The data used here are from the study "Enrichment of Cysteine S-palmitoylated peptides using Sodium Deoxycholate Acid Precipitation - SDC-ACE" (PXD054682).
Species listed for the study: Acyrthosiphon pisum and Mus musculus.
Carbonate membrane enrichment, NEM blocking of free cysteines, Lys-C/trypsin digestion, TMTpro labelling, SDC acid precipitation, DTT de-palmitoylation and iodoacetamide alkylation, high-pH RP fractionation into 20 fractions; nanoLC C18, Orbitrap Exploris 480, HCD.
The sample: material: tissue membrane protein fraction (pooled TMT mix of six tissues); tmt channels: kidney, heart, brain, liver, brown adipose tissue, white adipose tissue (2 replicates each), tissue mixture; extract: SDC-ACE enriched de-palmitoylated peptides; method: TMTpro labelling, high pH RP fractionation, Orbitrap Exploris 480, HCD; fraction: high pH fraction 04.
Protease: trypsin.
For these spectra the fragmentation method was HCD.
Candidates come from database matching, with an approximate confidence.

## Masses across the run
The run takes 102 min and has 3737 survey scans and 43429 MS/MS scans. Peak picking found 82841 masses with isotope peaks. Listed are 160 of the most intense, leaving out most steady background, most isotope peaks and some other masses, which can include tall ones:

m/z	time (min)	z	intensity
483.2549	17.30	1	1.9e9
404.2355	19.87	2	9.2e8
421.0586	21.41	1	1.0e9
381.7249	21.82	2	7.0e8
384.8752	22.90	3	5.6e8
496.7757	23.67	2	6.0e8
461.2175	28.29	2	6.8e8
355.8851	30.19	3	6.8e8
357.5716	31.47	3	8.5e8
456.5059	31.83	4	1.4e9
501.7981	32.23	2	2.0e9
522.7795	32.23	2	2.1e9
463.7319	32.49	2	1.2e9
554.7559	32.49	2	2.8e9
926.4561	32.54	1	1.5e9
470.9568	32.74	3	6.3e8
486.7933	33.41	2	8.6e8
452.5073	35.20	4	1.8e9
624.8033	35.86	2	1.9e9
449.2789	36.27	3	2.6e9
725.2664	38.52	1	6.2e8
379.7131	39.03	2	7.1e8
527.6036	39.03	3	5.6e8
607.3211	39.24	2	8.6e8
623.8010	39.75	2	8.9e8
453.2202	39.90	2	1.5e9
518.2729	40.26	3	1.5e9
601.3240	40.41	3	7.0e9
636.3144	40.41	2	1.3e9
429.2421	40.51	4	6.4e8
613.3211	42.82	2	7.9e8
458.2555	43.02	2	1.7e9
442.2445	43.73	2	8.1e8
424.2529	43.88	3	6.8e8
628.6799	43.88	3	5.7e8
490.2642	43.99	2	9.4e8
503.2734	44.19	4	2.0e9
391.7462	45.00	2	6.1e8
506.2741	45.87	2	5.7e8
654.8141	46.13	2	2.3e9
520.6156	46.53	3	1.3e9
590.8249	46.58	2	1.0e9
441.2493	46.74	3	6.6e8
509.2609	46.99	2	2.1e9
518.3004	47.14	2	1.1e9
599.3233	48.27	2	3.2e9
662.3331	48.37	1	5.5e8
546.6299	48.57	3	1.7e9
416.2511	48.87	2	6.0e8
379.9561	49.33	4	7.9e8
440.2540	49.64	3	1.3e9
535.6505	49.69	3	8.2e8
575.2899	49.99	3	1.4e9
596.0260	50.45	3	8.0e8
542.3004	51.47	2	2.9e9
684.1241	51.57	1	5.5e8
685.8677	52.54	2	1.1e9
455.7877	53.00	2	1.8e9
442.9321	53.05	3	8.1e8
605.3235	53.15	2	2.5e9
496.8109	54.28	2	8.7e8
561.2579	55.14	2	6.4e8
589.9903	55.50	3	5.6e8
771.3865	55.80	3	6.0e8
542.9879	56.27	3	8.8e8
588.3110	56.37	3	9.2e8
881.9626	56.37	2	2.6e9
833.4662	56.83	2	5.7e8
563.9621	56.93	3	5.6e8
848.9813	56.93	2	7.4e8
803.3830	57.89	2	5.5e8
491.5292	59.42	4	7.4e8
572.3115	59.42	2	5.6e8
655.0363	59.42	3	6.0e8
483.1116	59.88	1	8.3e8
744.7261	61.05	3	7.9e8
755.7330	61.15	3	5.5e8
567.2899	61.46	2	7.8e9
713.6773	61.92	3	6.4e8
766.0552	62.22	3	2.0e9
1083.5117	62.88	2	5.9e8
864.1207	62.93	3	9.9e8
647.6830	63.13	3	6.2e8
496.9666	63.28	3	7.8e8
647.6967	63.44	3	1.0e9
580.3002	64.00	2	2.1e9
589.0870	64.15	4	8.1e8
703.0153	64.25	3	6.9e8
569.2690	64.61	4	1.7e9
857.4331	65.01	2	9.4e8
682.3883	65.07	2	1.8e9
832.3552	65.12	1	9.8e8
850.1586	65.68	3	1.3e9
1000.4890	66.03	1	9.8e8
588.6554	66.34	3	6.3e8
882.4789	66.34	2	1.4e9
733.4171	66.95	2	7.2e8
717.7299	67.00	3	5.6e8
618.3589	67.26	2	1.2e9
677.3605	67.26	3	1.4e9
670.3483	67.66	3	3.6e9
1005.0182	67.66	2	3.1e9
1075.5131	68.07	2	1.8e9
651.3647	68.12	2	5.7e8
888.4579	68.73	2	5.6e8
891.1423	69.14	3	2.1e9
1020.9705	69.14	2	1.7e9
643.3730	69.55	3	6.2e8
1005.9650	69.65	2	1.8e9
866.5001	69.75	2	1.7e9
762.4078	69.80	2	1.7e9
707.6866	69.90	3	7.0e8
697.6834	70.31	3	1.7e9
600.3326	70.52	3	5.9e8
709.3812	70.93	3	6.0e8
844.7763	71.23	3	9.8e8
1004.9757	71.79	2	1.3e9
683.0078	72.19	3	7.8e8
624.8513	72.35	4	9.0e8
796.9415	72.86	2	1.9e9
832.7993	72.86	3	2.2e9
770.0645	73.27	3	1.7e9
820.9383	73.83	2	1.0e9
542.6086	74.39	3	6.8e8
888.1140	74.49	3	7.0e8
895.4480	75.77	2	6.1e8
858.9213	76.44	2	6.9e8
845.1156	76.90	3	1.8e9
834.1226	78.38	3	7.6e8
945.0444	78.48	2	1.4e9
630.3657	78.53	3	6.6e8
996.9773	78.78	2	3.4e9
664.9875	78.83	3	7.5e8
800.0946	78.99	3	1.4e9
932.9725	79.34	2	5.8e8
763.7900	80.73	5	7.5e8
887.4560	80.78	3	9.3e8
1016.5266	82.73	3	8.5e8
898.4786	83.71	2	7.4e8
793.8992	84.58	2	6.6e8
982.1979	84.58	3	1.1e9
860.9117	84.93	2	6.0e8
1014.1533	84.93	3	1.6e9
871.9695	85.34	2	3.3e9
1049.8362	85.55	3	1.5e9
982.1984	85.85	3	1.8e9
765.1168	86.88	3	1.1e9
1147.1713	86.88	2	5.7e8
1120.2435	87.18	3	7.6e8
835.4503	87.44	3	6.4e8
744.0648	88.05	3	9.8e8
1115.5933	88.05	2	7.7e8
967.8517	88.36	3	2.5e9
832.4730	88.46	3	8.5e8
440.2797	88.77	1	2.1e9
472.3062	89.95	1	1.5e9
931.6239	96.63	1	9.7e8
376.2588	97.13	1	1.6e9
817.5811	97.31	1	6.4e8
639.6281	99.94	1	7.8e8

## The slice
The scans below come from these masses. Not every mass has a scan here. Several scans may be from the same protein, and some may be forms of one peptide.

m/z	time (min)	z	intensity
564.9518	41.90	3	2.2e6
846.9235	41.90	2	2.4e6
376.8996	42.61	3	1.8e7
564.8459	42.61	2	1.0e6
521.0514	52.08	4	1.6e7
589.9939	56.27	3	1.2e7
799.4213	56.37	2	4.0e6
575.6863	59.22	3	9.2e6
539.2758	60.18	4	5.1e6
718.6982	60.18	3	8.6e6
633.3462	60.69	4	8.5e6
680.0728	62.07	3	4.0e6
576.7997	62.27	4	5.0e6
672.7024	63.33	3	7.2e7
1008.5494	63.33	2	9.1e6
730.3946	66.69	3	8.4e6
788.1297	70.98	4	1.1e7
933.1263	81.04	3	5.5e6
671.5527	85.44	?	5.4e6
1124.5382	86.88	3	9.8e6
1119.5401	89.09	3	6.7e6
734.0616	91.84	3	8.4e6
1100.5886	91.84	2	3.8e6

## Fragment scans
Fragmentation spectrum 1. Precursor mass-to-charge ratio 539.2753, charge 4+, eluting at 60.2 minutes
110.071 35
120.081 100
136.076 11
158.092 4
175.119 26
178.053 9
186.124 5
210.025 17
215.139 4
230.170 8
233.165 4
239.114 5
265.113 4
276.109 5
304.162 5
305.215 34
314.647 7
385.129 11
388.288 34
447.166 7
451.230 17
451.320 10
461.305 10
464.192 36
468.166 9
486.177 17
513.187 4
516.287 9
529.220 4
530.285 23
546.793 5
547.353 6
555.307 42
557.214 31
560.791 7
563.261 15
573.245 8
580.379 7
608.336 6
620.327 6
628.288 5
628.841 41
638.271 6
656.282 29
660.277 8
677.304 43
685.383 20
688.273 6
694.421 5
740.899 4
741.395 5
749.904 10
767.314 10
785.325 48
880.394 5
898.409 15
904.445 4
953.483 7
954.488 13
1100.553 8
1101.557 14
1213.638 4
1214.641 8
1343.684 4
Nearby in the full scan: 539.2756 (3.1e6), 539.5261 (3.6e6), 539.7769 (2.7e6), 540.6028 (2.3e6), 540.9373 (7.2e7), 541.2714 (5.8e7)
Assignments: 175.119: y1, 304.162: y2, 464.192: y3, 563.261: y4, 677.304: y5, 555.307: y6^2, 628.841: y7^2, 685.383: y8^2, 749.904: y9^2, 385.129: b3, 486.177: b4, 557.214: b5, 656.282: b6, 785.325: b7, 898.409: b8, 158.092: y1-NH3, 447.166: y3-NH3, 660.277: y5-NH3, 546.793: y6-NH3^2, 620.327: y7-NH3^2, 740.899: y9-H2O^2, 741.395: y9-NH3^2, 468.166: b4-H2O, 638.271: b6-H2O, 767.314: b7-H2O, 880.394: b8-H2O, 529.220: a5, 628.288: a6, 239.114: int HT, 547.353: int K(tmtpro)N, 580.379: int FK(tmtpro), 694.421: int FK(tmtpro)N, 110.071: Imm-H, 120.081: Imm-F, 305.215: tag ion
Hits:
- SC(cam)HTAVELFK(tmtpro)NVC(cam)ER (near certain)

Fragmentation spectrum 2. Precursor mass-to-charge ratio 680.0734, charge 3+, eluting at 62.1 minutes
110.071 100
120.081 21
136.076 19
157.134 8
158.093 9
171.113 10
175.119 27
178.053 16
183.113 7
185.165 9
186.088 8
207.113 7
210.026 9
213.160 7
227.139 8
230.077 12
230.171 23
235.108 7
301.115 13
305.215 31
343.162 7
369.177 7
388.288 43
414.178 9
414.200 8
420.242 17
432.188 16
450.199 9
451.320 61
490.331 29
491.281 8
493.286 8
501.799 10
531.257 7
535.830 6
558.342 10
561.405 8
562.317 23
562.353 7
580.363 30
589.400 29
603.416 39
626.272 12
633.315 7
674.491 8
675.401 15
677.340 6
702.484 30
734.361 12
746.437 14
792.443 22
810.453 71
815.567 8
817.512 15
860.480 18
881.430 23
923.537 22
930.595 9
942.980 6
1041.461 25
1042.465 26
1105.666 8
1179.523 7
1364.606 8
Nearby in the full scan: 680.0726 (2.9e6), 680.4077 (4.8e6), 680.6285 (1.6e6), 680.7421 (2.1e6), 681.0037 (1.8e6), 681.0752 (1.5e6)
Assignments: 451.320: y1, 580.363: y2, 810.453: y4, 923.537: y5, 171.113: b2, 603.416: b3, 702.484: b4, 815.567: b5, 930.595: b6, 558.342: b8^2, 562.353: y2-H2O, 792.443: y4-H2O, 674.491: a4, 301.115: int DNA, 343.162: int LDN, 414.200: int LDNA, 589.400: int GK(tmtpro)V, 305.215: tag ion
Hits:
- IGK(tmtpro)VLDNAIETEK(tmtpro) (near certain)

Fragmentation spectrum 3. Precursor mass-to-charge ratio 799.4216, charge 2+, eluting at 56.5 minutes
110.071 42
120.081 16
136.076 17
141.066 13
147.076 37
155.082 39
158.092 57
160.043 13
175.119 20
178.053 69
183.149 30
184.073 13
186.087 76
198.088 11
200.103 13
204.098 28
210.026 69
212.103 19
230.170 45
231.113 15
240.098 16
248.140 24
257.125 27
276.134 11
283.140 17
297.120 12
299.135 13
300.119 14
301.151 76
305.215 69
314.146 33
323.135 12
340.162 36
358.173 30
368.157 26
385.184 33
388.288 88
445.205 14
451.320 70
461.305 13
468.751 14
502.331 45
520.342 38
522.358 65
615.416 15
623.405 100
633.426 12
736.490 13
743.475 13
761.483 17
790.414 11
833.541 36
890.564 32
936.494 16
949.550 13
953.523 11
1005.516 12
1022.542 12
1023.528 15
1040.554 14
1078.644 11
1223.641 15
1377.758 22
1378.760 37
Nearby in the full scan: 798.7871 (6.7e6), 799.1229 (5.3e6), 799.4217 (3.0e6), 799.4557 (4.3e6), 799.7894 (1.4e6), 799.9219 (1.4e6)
Assignments: 147.076: y1, 204.098: y2, 301.151: y3, 358.173: y4, 445.205: y5, 276.134: b2, 953.523: b5, 1040.554: b6, 186.087: y2-H2O, 283.140: y3-H2O, 340.162: y4-H2O, 936.494: b5-NH3, 1022.542: b6-H2O, 1023.528: b6-NH3, 1223.641: b8-NH3, 248.140: a2, 790.414: precursor-H2O^2, 120.081: Imm-F, 305.215: tag ion
Hits:
- QFMNK(tmtpro)SLSGPGQ (near certain)

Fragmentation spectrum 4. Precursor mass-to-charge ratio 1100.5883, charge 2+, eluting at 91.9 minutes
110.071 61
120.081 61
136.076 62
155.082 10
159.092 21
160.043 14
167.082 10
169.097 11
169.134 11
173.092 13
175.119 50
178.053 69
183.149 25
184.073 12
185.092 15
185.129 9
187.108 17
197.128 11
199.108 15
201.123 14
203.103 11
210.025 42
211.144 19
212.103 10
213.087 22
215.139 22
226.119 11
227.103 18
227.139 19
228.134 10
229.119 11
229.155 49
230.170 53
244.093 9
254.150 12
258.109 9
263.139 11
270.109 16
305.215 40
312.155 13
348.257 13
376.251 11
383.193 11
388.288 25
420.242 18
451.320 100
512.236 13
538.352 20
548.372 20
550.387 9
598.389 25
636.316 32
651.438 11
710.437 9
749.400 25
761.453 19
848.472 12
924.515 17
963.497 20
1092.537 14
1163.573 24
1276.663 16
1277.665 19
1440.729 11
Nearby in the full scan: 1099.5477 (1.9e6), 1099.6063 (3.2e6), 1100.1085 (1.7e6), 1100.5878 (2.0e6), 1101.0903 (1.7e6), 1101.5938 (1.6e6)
Assignments: 451.320: y1, 598.389: y2, 761.453: y3, 924.515: y4, 420.242: b1, 636.316: b3, 749.400: b4, 848.472: b5, 963.497: b6, 1092.537: b7, 1163.573: b8, 1276.663: b9, 120.081: Imm-F, 136.076: Imm-Y, 305.215: tag ion, 1277.665: b9+i
Hits:
- (tmtpro)-DTDIVDEAIYYFK(tmtpro) (near certain)

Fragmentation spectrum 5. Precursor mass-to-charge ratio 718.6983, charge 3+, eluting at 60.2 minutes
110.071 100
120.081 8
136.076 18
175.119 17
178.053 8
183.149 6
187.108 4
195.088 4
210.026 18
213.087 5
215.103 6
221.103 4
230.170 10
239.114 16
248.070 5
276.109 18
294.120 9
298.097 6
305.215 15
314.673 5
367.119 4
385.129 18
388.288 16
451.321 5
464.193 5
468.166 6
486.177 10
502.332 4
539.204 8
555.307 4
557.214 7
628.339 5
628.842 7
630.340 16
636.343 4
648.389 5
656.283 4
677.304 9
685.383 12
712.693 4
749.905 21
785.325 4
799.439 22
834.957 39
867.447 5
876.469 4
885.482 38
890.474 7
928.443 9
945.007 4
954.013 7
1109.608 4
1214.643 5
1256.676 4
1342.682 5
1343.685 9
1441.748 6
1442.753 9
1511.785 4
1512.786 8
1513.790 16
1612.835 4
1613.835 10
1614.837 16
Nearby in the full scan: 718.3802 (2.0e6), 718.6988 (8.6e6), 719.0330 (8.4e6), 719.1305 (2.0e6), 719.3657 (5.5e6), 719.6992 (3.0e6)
The same neutral mass as scan 1, in a different charge state and at about the same time. Recurring here: that scan's b7, y1, y3, y5, y6^2, y7^2, y8^2 and y9^2.
Assignments: 175.119: y1, 464.193: y3, 677.304: y5, 1109.608: y6, 555.307: y6^2, 1256.676: y7, 628.842: y7^2, 685.383: y8^2, 749.905: y9^2, 799.439: y10^2, 834.957: y11^2, 885.482: y12^2, 954.013: y13^2, 636.343: y13^3, 248.070: b2, 385.129: b3, 486.177: b4, 557.214: b5, 656.283: b6, 785.325: b7, 876.469: y12-H2O^2, 945.007: y13-H2O^2, 367.119: b3-H2O, 468.166: b4-H2O, 539.204: b5-H2O, 712.693: precursor-H2O^3, 221.103: int HT-H2O, 239.114: int HT, 298.097: int C(cam)H, 110.071: Imm-H, 120.081: Imm-F, 305.215: tag ion
Hits:
- SC(cam)HTAVELFK(tmtpro)NVC(cam)ER (near certain)

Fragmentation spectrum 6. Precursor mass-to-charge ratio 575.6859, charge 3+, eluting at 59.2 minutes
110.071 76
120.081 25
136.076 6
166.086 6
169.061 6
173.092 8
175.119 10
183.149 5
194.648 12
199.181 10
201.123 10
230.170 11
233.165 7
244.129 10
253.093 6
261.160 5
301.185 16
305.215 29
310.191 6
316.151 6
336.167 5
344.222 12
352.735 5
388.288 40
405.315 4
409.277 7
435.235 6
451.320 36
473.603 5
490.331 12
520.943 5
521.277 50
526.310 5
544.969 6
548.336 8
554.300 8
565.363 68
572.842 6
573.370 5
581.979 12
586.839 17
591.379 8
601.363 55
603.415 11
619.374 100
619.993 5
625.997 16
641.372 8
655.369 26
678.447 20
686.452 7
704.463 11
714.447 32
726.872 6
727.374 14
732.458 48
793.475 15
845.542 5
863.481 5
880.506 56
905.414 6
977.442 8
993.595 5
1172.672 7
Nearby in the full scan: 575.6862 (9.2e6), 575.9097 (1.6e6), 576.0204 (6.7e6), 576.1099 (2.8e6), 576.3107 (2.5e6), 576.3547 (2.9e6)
Assignments: 451.320: y1, 565.363: y2, 678.447: y3, 793.475: y4, 880.506: y5, 993.595: y6, 619.374: b3, 310.191: b3^2, 732.458: b4, 845.542: b5, 548.336: y2-NH3, 863.481: y5-NH3, 169.061: b2-H2O, 601.363: b3-H2O, 301.185: b3-H2O^2, 714.447: b4-H2O, 591.379: a3, 704.463: a4, 201.123: int IS, 316.151: int ISD, 490.331: int GK(tmtpro), 603.415: int GK(tmtpro)L, 305.215: tag ion
Hits:
- EGK(tmtpro)LISDINK(tmtpro) (near certain)

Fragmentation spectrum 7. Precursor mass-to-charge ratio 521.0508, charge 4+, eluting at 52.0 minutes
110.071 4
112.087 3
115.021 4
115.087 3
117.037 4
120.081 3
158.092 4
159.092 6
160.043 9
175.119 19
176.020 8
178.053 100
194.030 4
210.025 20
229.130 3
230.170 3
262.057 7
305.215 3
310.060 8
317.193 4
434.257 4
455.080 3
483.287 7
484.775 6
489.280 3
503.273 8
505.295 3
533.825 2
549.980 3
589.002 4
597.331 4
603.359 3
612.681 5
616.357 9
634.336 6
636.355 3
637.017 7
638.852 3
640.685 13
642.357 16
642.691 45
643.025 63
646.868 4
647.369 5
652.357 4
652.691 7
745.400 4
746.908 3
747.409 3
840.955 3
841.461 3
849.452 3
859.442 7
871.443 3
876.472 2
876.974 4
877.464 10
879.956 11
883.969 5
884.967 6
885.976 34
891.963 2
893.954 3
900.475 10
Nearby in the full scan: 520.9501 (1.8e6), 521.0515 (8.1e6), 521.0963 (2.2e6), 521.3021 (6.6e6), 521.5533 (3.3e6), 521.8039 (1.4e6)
Assignments: 175.119: y1, 317.193: y3, 503.273: y4, 616.357: y5, 745.400: y6, 859.442: y7, 483.287: y9^3, 549.980: y11^3, 434.257: b1, 505.295: b2, 634.336: b3, 533.825: b4^2, 489.280: b7^3, 589.002: b9^3, 612.681: b10^3, 636.355: b11^3, 158.092: y1-NH3, 229.130: y2-NH3, 603.359: b5-NH3^2, 112.087: Imm-R-NH3, 159.092: Imm-W, 305.215: tag ion
Hits:
- (tmtpro)-EAEK(tmtpro)RNELWAAR (near certain)

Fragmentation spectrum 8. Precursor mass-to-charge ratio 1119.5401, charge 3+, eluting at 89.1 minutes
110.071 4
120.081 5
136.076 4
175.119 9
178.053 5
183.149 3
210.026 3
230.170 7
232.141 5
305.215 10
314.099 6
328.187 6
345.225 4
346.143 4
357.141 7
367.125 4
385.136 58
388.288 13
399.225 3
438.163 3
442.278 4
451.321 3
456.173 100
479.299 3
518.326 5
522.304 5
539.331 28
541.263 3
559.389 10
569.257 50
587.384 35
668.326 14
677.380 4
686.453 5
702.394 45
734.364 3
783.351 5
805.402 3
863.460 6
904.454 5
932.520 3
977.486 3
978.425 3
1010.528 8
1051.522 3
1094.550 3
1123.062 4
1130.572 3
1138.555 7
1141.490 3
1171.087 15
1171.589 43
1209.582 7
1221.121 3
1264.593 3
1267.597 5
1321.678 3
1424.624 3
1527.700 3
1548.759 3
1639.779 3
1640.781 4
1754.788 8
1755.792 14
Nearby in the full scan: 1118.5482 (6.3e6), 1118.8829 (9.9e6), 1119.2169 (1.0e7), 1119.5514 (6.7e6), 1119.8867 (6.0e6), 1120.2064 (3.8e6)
Assignments: 175.119: y1, 345.225: y3, 1264.593: y14, 1424.624: y15, 677.380: b4, 863.460: b5, 1010.528: b6, 1321.678: b9, 120.081: Imm-F, 305.215: tag ion
Hits:
- (tmtpro)-DSGLWFPVDPGADASLC(cam)GMAATGASGTN(deam)AVR (toss-up)
- (tmtpro)-DSGLWFPVDPGADASLC(cam)GMAATGASGTNAVR via the M+1 peak (long shot)
The extra dalton could be deamidation or an isotope peak.

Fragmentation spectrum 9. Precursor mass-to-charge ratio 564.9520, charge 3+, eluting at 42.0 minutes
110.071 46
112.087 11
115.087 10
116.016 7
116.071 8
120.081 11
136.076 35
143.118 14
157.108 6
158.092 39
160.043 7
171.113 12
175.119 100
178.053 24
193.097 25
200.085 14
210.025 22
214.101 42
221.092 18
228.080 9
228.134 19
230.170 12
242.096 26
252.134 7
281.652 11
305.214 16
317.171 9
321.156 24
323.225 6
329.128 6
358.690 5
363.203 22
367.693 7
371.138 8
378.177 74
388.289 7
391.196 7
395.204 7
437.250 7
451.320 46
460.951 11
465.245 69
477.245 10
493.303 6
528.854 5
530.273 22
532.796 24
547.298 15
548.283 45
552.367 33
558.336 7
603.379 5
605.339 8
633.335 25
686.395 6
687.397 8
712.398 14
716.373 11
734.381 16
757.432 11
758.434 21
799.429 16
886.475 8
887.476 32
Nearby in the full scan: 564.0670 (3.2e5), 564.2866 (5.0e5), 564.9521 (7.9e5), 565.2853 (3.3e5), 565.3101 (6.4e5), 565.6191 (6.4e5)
Assignments: 451.320: y1, 552.367: y2, 712.398: y3, 799.429: y4, 465.245: b1, 633.335: b3, 734.381: b4, 716.373: b4-H2O, 437.250: a1, 605.339: a3, 305.214: tag ion
Hits:
- (tmtpro)-C(cam)PATC(cam)SC(cam)TK(tmtpro) (near certain)

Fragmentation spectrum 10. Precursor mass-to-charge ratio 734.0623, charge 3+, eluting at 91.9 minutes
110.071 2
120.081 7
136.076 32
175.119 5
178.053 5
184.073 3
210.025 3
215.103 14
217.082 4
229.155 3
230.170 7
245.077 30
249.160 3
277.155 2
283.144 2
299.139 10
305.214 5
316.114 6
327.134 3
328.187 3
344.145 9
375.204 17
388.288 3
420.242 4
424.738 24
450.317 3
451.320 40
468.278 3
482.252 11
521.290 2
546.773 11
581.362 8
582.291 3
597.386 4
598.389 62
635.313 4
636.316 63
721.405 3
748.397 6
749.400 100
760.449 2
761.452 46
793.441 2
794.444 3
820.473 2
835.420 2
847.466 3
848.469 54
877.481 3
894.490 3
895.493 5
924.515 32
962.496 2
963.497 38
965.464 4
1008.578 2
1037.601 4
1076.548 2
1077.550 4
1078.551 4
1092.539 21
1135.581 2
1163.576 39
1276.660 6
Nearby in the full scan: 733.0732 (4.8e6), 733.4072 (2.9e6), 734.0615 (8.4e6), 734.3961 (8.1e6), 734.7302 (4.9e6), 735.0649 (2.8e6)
The same neutral mass as scan 4, in a different charge state and at about the same time. Recurring here: scan 4's b6, b7, b8, b9, y1, y2, y3 and y4.
Assignments: 451.320: y1, 598.389: y2, 761.452: y3, 924.515: y4, 1037.601: y5, 420.242: b1, 521.290: b2, 636.316: b3, 749.400: b4, 848.469: b5, 963.497: b6, 1092.539: b7, 1163.576: b8, 1276.660: b9, 581.362: y2-NH3, 721.405: a4, 820.473: a5, 1135.581: a8, 215.103: int VD, 217.082: int TD, 245.077: int DE, 249.160: int IY-CO, 277.155: int IY, 299.139: int YY-CO, 316.114: int DEA, 327.134: int YY, 328.187: int DIV, 344.145: int VDE, 120.081: Imm-F, 136.076: Imm-Y, 305.214: tag ion
Hits:
- (tmtpro)-DTDIVDEAIYYFK(tmtpro) (near certain)

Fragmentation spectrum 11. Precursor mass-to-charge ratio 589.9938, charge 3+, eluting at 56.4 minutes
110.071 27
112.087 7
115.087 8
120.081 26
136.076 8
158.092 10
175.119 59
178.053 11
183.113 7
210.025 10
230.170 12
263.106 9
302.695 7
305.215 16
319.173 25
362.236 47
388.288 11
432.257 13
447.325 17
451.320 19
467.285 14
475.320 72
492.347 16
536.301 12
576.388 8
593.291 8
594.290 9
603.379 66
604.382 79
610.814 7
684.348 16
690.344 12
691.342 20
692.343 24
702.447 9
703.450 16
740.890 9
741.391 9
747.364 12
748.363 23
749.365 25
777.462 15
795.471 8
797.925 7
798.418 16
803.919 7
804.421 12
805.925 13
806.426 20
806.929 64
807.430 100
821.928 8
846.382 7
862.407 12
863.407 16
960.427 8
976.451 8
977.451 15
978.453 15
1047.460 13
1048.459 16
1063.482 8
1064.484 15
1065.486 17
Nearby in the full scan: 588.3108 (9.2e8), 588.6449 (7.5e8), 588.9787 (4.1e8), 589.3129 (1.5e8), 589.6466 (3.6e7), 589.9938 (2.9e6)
Assignments: 175.119: y1, 777.462: y7, 467.285: y8^2, 362.236: b1, 536.301: b3, 610.814: b10^2, 684.348: b11^2, 740.890: b12^2, 158.092: y1-NH3, 112.087: Imm-R-NH3, 120.081: Imm-F, 305.215: tag ion, 741.391: b12^2+i
Hits:
- (tmtpro)-GSSPSDRGTAFIIR (near certain)

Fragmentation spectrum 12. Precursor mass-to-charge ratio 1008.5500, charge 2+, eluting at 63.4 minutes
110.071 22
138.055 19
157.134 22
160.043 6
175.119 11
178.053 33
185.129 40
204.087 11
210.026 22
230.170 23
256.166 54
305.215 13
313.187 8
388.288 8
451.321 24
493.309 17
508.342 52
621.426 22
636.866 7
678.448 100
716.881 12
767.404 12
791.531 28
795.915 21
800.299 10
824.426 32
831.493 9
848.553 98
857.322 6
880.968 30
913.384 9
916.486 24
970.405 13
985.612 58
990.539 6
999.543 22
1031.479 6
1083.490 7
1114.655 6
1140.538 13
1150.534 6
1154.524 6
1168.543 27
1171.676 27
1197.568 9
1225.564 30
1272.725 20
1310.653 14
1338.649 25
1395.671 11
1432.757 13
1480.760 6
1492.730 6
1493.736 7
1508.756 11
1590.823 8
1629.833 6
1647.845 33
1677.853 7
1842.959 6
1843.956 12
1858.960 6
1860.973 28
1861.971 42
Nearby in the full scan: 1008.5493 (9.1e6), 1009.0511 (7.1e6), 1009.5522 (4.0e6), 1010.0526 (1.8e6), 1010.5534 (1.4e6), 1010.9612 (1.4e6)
Assignments: 451.321: y1, 508.342: y2, 621.426: y3, 678.448: y4, 791.531: y5, 848.553: y6, 985.612: y7, 1114.655: y8, 1171.676: y9, 1272.725: y10, 636.866: y10^2, 1432.757: y11, 716.881: y11^2, 767.404: y12^2, 1590.823: y13, 795.915: y13^2, 1647.845: y14, 824.426: y14^2, 880.968: y15^2, 916.486: y16^2, 185.129: b2, 256.166: b3, 1031.479: b11, 1168.543: b12, 1225.564: b13, 1338.649: b14, 1395.671: b15, 1508.756: b16, 1629.833: y14-H2O, 1150.534: b12-H2O, 157.134: a2, 1197.568: a13, 1310.653: a14, 1480.760: a16, 999.543: precursor-H2O^2, 110.071: Imm-H, 305.215: tag ion
Hits:
- ALALGGTC(cam)TGEHGIGLGK(tmtpro) (near certain)

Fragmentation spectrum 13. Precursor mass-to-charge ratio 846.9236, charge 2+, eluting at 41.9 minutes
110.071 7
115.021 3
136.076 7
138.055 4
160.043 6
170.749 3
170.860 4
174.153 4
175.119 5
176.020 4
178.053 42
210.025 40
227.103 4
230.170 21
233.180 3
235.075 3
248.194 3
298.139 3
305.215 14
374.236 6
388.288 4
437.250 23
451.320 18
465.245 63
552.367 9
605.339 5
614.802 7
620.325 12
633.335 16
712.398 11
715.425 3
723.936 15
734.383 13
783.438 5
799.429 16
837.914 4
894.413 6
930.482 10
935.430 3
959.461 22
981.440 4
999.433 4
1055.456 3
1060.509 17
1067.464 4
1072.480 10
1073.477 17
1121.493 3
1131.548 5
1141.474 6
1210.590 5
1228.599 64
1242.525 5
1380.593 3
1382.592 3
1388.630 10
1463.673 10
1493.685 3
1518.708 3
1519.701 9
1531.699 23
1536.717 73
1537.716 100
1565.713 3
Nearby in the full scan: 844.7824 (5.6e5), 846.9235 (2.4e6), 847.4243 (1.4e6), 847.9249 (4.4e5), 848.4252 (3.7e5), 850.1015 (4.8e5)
The same neutral mass as scan 9, in a different charge state and at about the same time. The peaks in common include scan 9's b1, b3, b4, y1, y2, y3 and y4.
Assignments: 451.320: y1, 552.367: y2, 712.398: y3, 799.429: y4, 959.461: y5, 1060.509: y6, 1131.548: y7, 1228.599: y8, 614.802: y8^2, 465.245: b1, 633.335: b3, 734.383: b4, 894.413: b5, 981.440: b6, 1141.474: b7, 1242.525: b8, 1210.590: y8-H2O, 437.250: a1, 605.339: a3, 837.914: precursor-H2O^2, 305.215: tag ion
Hits:
- (tmtpro)-C(cam)PATC(cam)SC(cam)TK(tmtpro) (near certain)

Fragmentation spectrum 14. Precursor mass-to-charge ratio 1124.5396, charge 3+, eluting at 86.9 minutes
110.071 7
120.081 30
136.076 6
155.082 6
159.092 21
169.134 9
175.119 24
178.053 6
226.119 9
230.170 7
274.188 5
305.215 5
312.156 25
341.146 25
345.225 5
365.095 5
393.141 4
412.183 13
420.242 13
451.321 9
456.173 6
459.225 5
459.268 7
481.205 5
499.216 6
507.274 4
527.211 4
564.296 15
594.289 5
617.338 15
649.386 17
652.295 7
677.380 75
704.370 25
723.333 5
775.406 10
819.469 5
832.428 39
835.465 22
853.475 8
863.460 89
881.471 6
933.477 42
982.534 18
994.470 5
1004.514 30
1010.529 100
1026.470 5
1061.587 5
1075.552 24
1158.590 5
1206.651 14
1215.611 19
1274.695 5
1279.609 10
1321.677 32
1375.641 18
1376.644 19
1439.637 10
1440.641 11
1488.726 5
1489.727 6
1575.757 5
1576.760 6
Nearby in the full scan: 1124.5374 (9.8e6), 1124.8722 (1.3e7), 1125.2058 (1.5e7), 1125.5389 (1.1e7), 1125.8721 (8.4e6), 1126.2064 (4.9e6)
Assignments: 175.119: y1, 274.188: y2, 345.225: y3, 459.268: y4, 617.338: y6, 704.370: y7, 775.406: y8, 832.428: y9, 933.477: y10, 1004.514: y11, 1075.552: y12, 1279.609: y14, 1439.637: y15, 420.242: b1, 507.274: b2, 564.296: b3, 677.380: b4, 863.460: b5, 1010.529: b6, 1206.651: b8, 1321.677: b9, 1158.590: y13-CH4SO, 1215.611: y14-CH4SO, 1375.641: y15-CH4SO, 1488.726: y16-CH4SO, 1575.757: y17-CH4SO, 649.386: a4, 835.465: a5, 982.534: a6, 155.082: int PG, 226.119: int PGA, 312.156: int PVD, 341.146: int DPGA, 365.095: int C(cam)GM(ox), 412.183: int PGADA, 459.225: int FPVD, 499.216: int PGADAS, 120.081: Imm-F, 159.092: Imm-W, 305.215: tag ion, 1376.644: y15-CH4SO+i, 1440.641: y15+i, 1489.727: y16-CH4SO+i, 1576.760: y17-CH4SO+i
Hits:
- (tmtpro)-DSGLWFPVDPGADASLC(cam)GM(ox)AATGASGTNAVR (near certain)

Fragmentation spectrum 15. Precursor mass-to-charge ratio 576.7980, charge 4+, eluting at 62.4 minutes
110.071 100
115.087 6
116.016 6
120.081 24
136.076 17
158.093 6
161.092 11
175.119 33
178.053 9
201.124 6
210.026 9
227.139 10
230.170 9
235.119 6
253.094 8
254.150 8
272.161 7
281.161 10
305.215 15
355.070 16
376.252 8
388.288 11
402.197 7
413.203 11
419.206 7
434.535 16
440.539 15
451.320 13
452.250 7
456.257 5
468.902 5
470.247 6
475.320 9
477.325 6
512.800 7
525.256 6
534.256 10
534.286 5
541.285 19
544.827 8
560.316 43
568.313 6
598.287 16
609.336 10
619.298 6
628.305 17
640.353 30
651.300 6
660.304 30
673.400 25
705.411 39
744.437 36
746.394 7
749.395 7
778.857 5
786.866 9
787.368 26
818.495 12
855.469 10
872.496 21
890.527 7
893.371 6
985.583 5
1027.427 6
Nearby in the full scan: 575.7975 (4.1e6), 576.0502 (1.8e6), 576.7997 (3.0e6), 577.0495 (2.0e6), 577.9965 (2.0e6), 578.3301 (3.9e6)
Assignments: 175.119: y1, 560.316: y5, 673.400: y6, 744.437: y7, 872.496: y8, 985.583: y9, 452.250: b1, 534.256: b6^2, 402.197: b7^3, 660.304: b8^2, 440.539: b8^3, 158.093: y1-NH3, 855.469: y8-NH3, 525.256: b6-H2O^2, 651.300: b8-H2O^2, 253.094: int HD, 254.150: int LGT-H2O, 272.161: int LGT, 110.071: Imm-H, 120.081: Imm-F, 305.215: tag ion
Hits:
- (tmtpro)-M(ox)HTTFEHDIQALGTQVR (near certain)

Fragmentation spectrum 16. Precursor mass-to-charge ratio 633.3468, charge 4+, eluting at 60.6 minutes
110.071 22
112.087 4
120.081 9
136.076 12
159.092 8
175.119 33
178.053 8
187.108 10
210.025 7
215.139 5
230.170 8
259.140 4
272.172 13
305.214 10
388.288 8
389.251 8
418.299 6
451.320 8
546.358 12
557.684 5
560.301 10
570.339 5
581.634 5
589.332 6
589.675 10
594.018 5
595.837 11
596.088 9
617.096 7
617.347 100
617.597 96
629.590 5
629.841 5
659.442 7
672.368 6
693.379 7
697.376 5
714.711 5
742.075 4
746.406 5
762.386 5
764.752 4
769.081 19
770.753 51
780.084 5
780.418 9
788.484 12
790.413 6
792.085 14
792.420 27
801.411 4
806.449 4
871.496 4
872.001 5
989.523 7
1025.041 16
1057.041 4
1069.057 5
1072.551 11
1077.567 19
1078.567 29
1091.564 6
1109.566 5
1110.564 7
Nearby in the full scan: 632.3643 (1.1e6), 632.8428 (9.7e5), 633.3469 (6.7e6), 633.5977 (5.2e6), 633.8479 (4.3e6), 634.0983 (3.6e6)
Assignments: 175.119: y1, 389.251: y3, 589.332: y5, 581.634: y11^3, 1057.041: y15^2, 418.299: b1, 546.358: b3, 659.442: b4, 788.484: b5, 714.711: b13^3, 259.140: y2-NH3, 672.368: y6-CH4SO, 801.411: y7-CH4SO, 1025.041: y15-CH4SO^2, 617.347: precursor-CH4SO^4, 112.087: Imm-R-NH3, 305.214: tag ion, 617.597: precursor-CH4SO^4+i
Hits:
- (tmtpro)-LAGIEERC(cam)K(tmtpro)EM(ox)AELTR (very likely)

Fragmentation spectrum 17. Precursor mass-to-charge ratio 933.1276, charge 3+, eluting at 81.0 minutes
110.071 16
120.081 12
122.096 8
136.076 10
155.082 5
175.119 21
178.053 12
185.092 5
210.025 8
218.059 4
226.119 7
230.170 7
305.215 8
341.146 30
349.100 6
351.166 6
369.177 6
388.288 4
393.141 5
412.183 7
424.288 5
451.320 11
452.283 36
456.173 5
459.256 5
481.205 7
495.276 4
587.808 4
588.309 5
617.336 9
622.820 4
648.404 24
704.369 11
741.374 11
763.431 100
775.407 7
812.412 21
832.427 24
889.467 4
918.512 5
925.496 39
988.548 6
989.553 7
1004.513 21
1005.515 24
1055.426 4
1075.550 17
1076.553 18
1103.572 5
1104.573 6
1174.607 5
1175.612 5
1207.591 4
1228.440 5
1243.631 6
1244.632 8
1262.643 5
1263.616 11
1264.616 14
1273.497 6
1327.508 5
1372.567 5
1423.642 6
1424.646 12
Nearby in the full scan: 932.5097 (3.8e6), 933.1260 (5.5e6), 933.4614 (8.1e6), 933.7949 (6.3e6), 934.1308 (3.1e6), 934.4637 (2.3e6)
Compared with scan 14, this peptide measures about 574.24 Da lighter. The peaks in common include scan 14's y1, y6, y7, y8, y9, y11 and y12.
Assignments: 175.119: y1, 617.336: y6, 704.369: y7, 775.407: y8, 832.427: y9, 1004.513: y11, 1075.550: y12, 1263.616: y14, 1423.642: y15, 452.283: b1, 648.404: b3, 763.431: b4, 988.548: b7, 1103.572: b8, 1174.607: b9, 1243.631: b10-H2O, 424.288: a1, 155.082: int PG, 218.059: int C(cam)G, 226.119: int PGA, 341.146: int DPGA, 349.100: int C(cam)GM, 369.177: int VDPG, 412.183: int PGADA, 120.081: Imm-F, 305.215: tag ion, 989.553: b7+i, 1005.515: y11+i, 1076.553: y12+i, 1104.573: b8+i, 1175.612: b9+i, 1244.632: b10-H2O+i, 1264.616: y14+i
Hits:
- (tmtpro)-FPVDPGADASLC(cam)GMAATGASGTNAVR (near certain)

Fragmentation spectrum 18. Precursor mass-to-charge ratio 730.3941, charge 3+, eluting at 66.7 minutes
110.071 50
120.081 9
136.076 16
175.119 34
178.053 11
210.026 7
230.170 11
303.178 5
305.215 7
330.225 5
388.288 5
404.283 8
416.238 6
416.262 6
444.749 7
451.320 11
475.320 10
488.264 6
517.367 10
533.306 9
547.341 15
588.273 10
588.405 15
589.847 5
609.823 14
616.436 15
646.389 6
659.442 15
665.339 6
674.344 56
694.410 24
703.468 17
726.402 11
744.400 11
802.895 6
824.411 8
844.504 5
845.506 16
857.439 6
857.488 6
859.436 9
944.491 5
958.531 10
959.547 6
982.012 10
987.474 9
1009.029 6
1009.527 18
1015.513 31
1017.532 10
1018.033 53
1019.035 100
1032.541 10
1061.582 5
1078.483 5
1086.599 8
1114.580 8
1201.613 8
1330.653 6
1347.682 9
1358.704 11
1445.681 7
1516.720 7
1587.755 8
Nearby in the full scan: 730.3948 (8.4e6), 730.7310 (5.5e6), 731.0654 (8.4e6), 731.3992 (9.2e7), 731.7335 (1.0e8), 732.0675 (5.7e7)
Assignments: 175.119: y1, 303.178: y2, 416.262: y3, 744.400: y6, 857.488: y7, 958.531: y8, 1086.599: y9, 1358.704: y12, 547.341: b2, 694.410: b3, 416.238: b4^2, 444.749: b5^2, 488.264: b6^2, 110.071: Imm-H, 120.081: Imm-F, 305.215: tag ion
Hits:
- (tmtpro)-LEFHGSQQTLAEQLQR (near certain)

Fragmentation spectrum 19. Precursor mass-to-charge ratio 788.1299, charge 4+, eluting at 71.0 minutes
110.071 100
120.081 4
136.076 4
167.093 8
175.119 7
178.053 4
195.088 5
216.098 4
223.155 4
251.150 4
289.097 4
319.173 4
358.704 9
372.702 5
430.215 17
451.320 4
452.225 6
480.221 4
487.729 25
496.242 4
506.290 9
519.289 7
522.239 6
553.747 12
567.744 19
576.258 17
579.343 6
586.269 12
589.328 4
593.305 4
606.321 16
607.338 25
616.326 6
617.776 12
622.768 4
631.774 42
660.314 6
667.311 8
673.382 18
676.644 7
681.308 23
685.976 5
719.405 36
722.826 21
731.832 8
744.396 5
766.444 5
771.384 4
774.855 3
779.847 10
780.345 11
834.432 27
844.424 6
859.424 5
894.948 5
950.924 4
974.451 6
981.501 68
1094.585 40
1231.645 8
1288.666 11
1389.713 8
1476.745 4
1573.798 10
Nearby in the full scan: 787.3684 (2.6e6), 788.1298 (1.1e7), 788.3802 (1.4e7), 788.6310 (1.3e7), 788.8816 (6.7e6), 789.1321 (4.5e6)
Assignments: 175.119: y1, 319.173: y3, 519.289: y5, 606.321: y6, 719.405: y7, 834.432: y8, 981.501: y9, 1094.585: y10, 1231.645: y11, 616.326: y11^2, 1288.666: y12, 1389.713: y13, 1476.745: y14, 1573.798: y15, 844.424: y16^2, 894.948: y17^2, 506.290: b2, 607.338: b3, 744.396: b4, 372.702: b4^2, 859.424: b5, 430.215: b5^2, 974.451: b6, 487.729: b6^2, 567.744: b7^2, 631.774: b8^2, 681.308: b9^2, 731.832: b10^2, 685.976: b16^3, 589.328: b3-H2O, 622.768: b8-H2O^2, 722.826: b10-H2O^2, 779.847: b11-H2O^2, 780.345: b11-NH3^2, 950.924: b15-H2O^2, 579.343: a3, 167.093: int GH-CO, 195.088: int GH, 216.098: int NT, 223.155: int HL-CO, 251.150: int HL, 289.097: int C(cam)Q, 480.221: int PSTGH, 593.305: int PSTGHL, 110.071: Imm-H, 120.081: Imm-F
Hits:
- (tmtpro)-SNTHDDC(cam)QVTNPSTGHLFDLSSLSGR (near certain)

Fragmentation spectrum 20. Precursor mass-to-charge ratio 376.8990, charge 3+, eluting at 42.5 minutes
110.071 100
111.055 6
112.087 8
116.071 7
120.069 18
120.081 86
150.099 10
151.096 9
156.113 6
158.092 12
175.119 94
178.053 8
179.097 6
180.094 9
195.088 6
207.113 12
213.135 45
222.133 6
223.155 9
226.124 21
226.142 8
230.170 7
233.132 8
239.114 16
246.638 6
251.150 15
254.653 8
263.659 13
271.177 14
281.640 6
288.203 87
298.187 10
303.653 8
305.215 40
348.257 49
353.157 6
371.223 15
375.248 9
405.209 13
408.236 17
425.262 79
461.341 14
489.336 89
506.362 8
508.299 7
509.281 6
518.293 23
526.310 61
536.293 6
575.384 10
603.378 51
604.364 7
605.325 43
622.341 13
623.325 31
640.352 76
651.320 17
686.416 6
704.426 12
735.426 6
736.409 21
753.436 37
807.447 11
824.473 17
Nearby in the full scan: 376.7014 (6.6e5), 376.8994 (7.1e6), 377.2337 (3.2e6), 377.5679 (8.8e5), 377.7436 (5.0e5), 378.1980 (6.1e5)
Assignments: 175.119: y1, 288.203: y2, 425.262: y3, 213.135: y3^2, 526.310: y4, 263.659: y4^2, 640.352: y5, 753.436: y6, 489.336: b2, 603.378: b3, 704.426: b4, 158.092: y1-NH3, 271.177: y2-NH3, 408.236: y3-NH3, 508.299: y4-H2O, 509.281: y4-NH3, 254.653: y4-H2O^2, 622.341: y5-H2O, 623.325: y5-NH3, 735.426: y6-H2O, 736.409: y6-NH3, 686.416: b4-H2O, 348.257: a1, 461.341: a2, 575.384: a3, 371.223: precursor-NH3^3, 223.155: int HL-CO, 239.114: int TH, 251.150: int HL, 353.157: int NTH, 110.071: Imm-H, 112.087: Imm-R-NH3, 305.215: tag ion
Hits:
- (tmtpro)-ALNTHLR (near certain)

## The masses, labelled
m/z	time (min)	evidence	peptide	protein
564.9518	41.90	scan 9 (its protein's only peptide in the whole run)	(tmtpro)-C(cam)PATC(cam)SC(cam)TK(tmtpro)	Lgi2 (rests on one peptide)
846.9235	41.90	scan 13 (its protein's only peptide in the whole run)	(tmtpro)-C(cam)PATC(cam)SC(cam)TK(tmtpro)	Lgi2 (rests on one peptide)
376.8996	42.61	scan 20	(tmtpro)-ALNTHLR	Ldhd
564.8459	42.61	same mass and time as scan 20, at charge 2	(tmtpro)-ALNTHLR	Ldhd
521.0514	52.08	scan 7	(tmtpro)-EAEK(tmtpro)RNELWAAR	Ldhd
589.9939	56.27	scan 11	(tmtpro)-GSSPSDRGTAFIIR	Igf2r
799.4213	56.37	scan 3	QFMNK(tmtpro)SLSGPGQ	Arpc3
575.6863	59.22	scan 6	EGK(tmtpro)LISDINK(tmtpro)	Sptbn1
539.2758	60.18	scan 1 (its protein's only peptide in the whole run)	SC(cam)HTAVELFK(tmtpro)NVC(cam)ER	Sel1l (rests on one peptide)
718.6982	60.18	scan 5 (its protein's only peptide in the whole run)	SC(cam)HTAVELFK(tmtpro)NVC(cam)ER	Sel1l (rests on one peptide)
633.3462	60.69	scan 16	(tmtpro)-LAGIEERC(cam)K(tmtpro)EM(ox)AELTR	Sptbn1
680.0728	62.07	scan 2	IGK(tmtpro)VLDNAIETEK(tmtpro)	Sptbn1
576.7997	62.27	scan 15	(tmtpro)-M(ox)HTTFEHDIQALGTQVR	Sptbn1
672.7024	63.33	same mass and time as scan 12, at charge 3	ALALGGTC(cam)TGEHGIGLGK(tmtpro)	Ldhd
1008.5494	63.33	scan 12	ALALGGTC(cam)TGEHGIGLGK(tmtpro)	Ldhd
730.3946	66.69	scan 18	(tmtpro)-LEFHGSQQTLAEQLQR	Ldhd
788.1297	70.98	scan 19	(tmtpro)-SNTHDDC(cam)QVTNPSTGHLFDLSSLSGR	Igf2r
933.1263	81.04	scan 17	(tmtpro)-FPVDPGADASLC(cam)GMAATGASGTNAVR	Ldhd
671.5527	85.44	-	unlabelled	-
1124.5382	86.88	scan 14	(tmtpro)-DSGLWFPVDPGADASLC(cam)GM(ox)AATGASGTNAVR	Ldhd
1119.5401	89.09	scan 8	(tmtpro)-DSGLWFPVDPGADASLC(cam)GMAATGASGTN(deam)AVR (only a guess)	Ldhd, if the peptide is right
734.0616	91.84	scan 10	(tmtpro)-DTDIVDEAIYYFK(tmtpro)	Arpc3
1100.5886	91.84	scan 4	(tmtpro)-DTDIVDEAIYYFK(tmtpro)	Arpc3

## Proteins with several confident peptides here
- Scans 2, 6, 15 and 16: 4 peptides of Spectrin beta chain, non-erythrocytic 1 (Sptbn1, Q62261). These scans cover residues 290-302, 385-394, 824-839 and 1845-1861 of its 2363 residues.
- Scans 3, 4 and 10: 2 peptides of Actin-related protein 2/3 complex subunit 3 (Arpc3, Q9JM76). These scans cover residues 38-50 and 167-178 of its 178 residues.
- Scans 7, 12, 14, 17, 18 and 20: 6 peptides of Probable D-lactate dehydrogenase, mitochondrial (Ldhd, Q7TNG8). These scans cover residues 142-179, 303-318, 336-347 and 432-449 of its 484 residues. Scan 8 may belong here too.
- Scans 11 and 19: 2 peptides of Cation-independent mannose-6-phosphate receptor (Igf2r, Q07113). These scans cover residues 1019-1032 and 1503-1528 of its 2483 residues.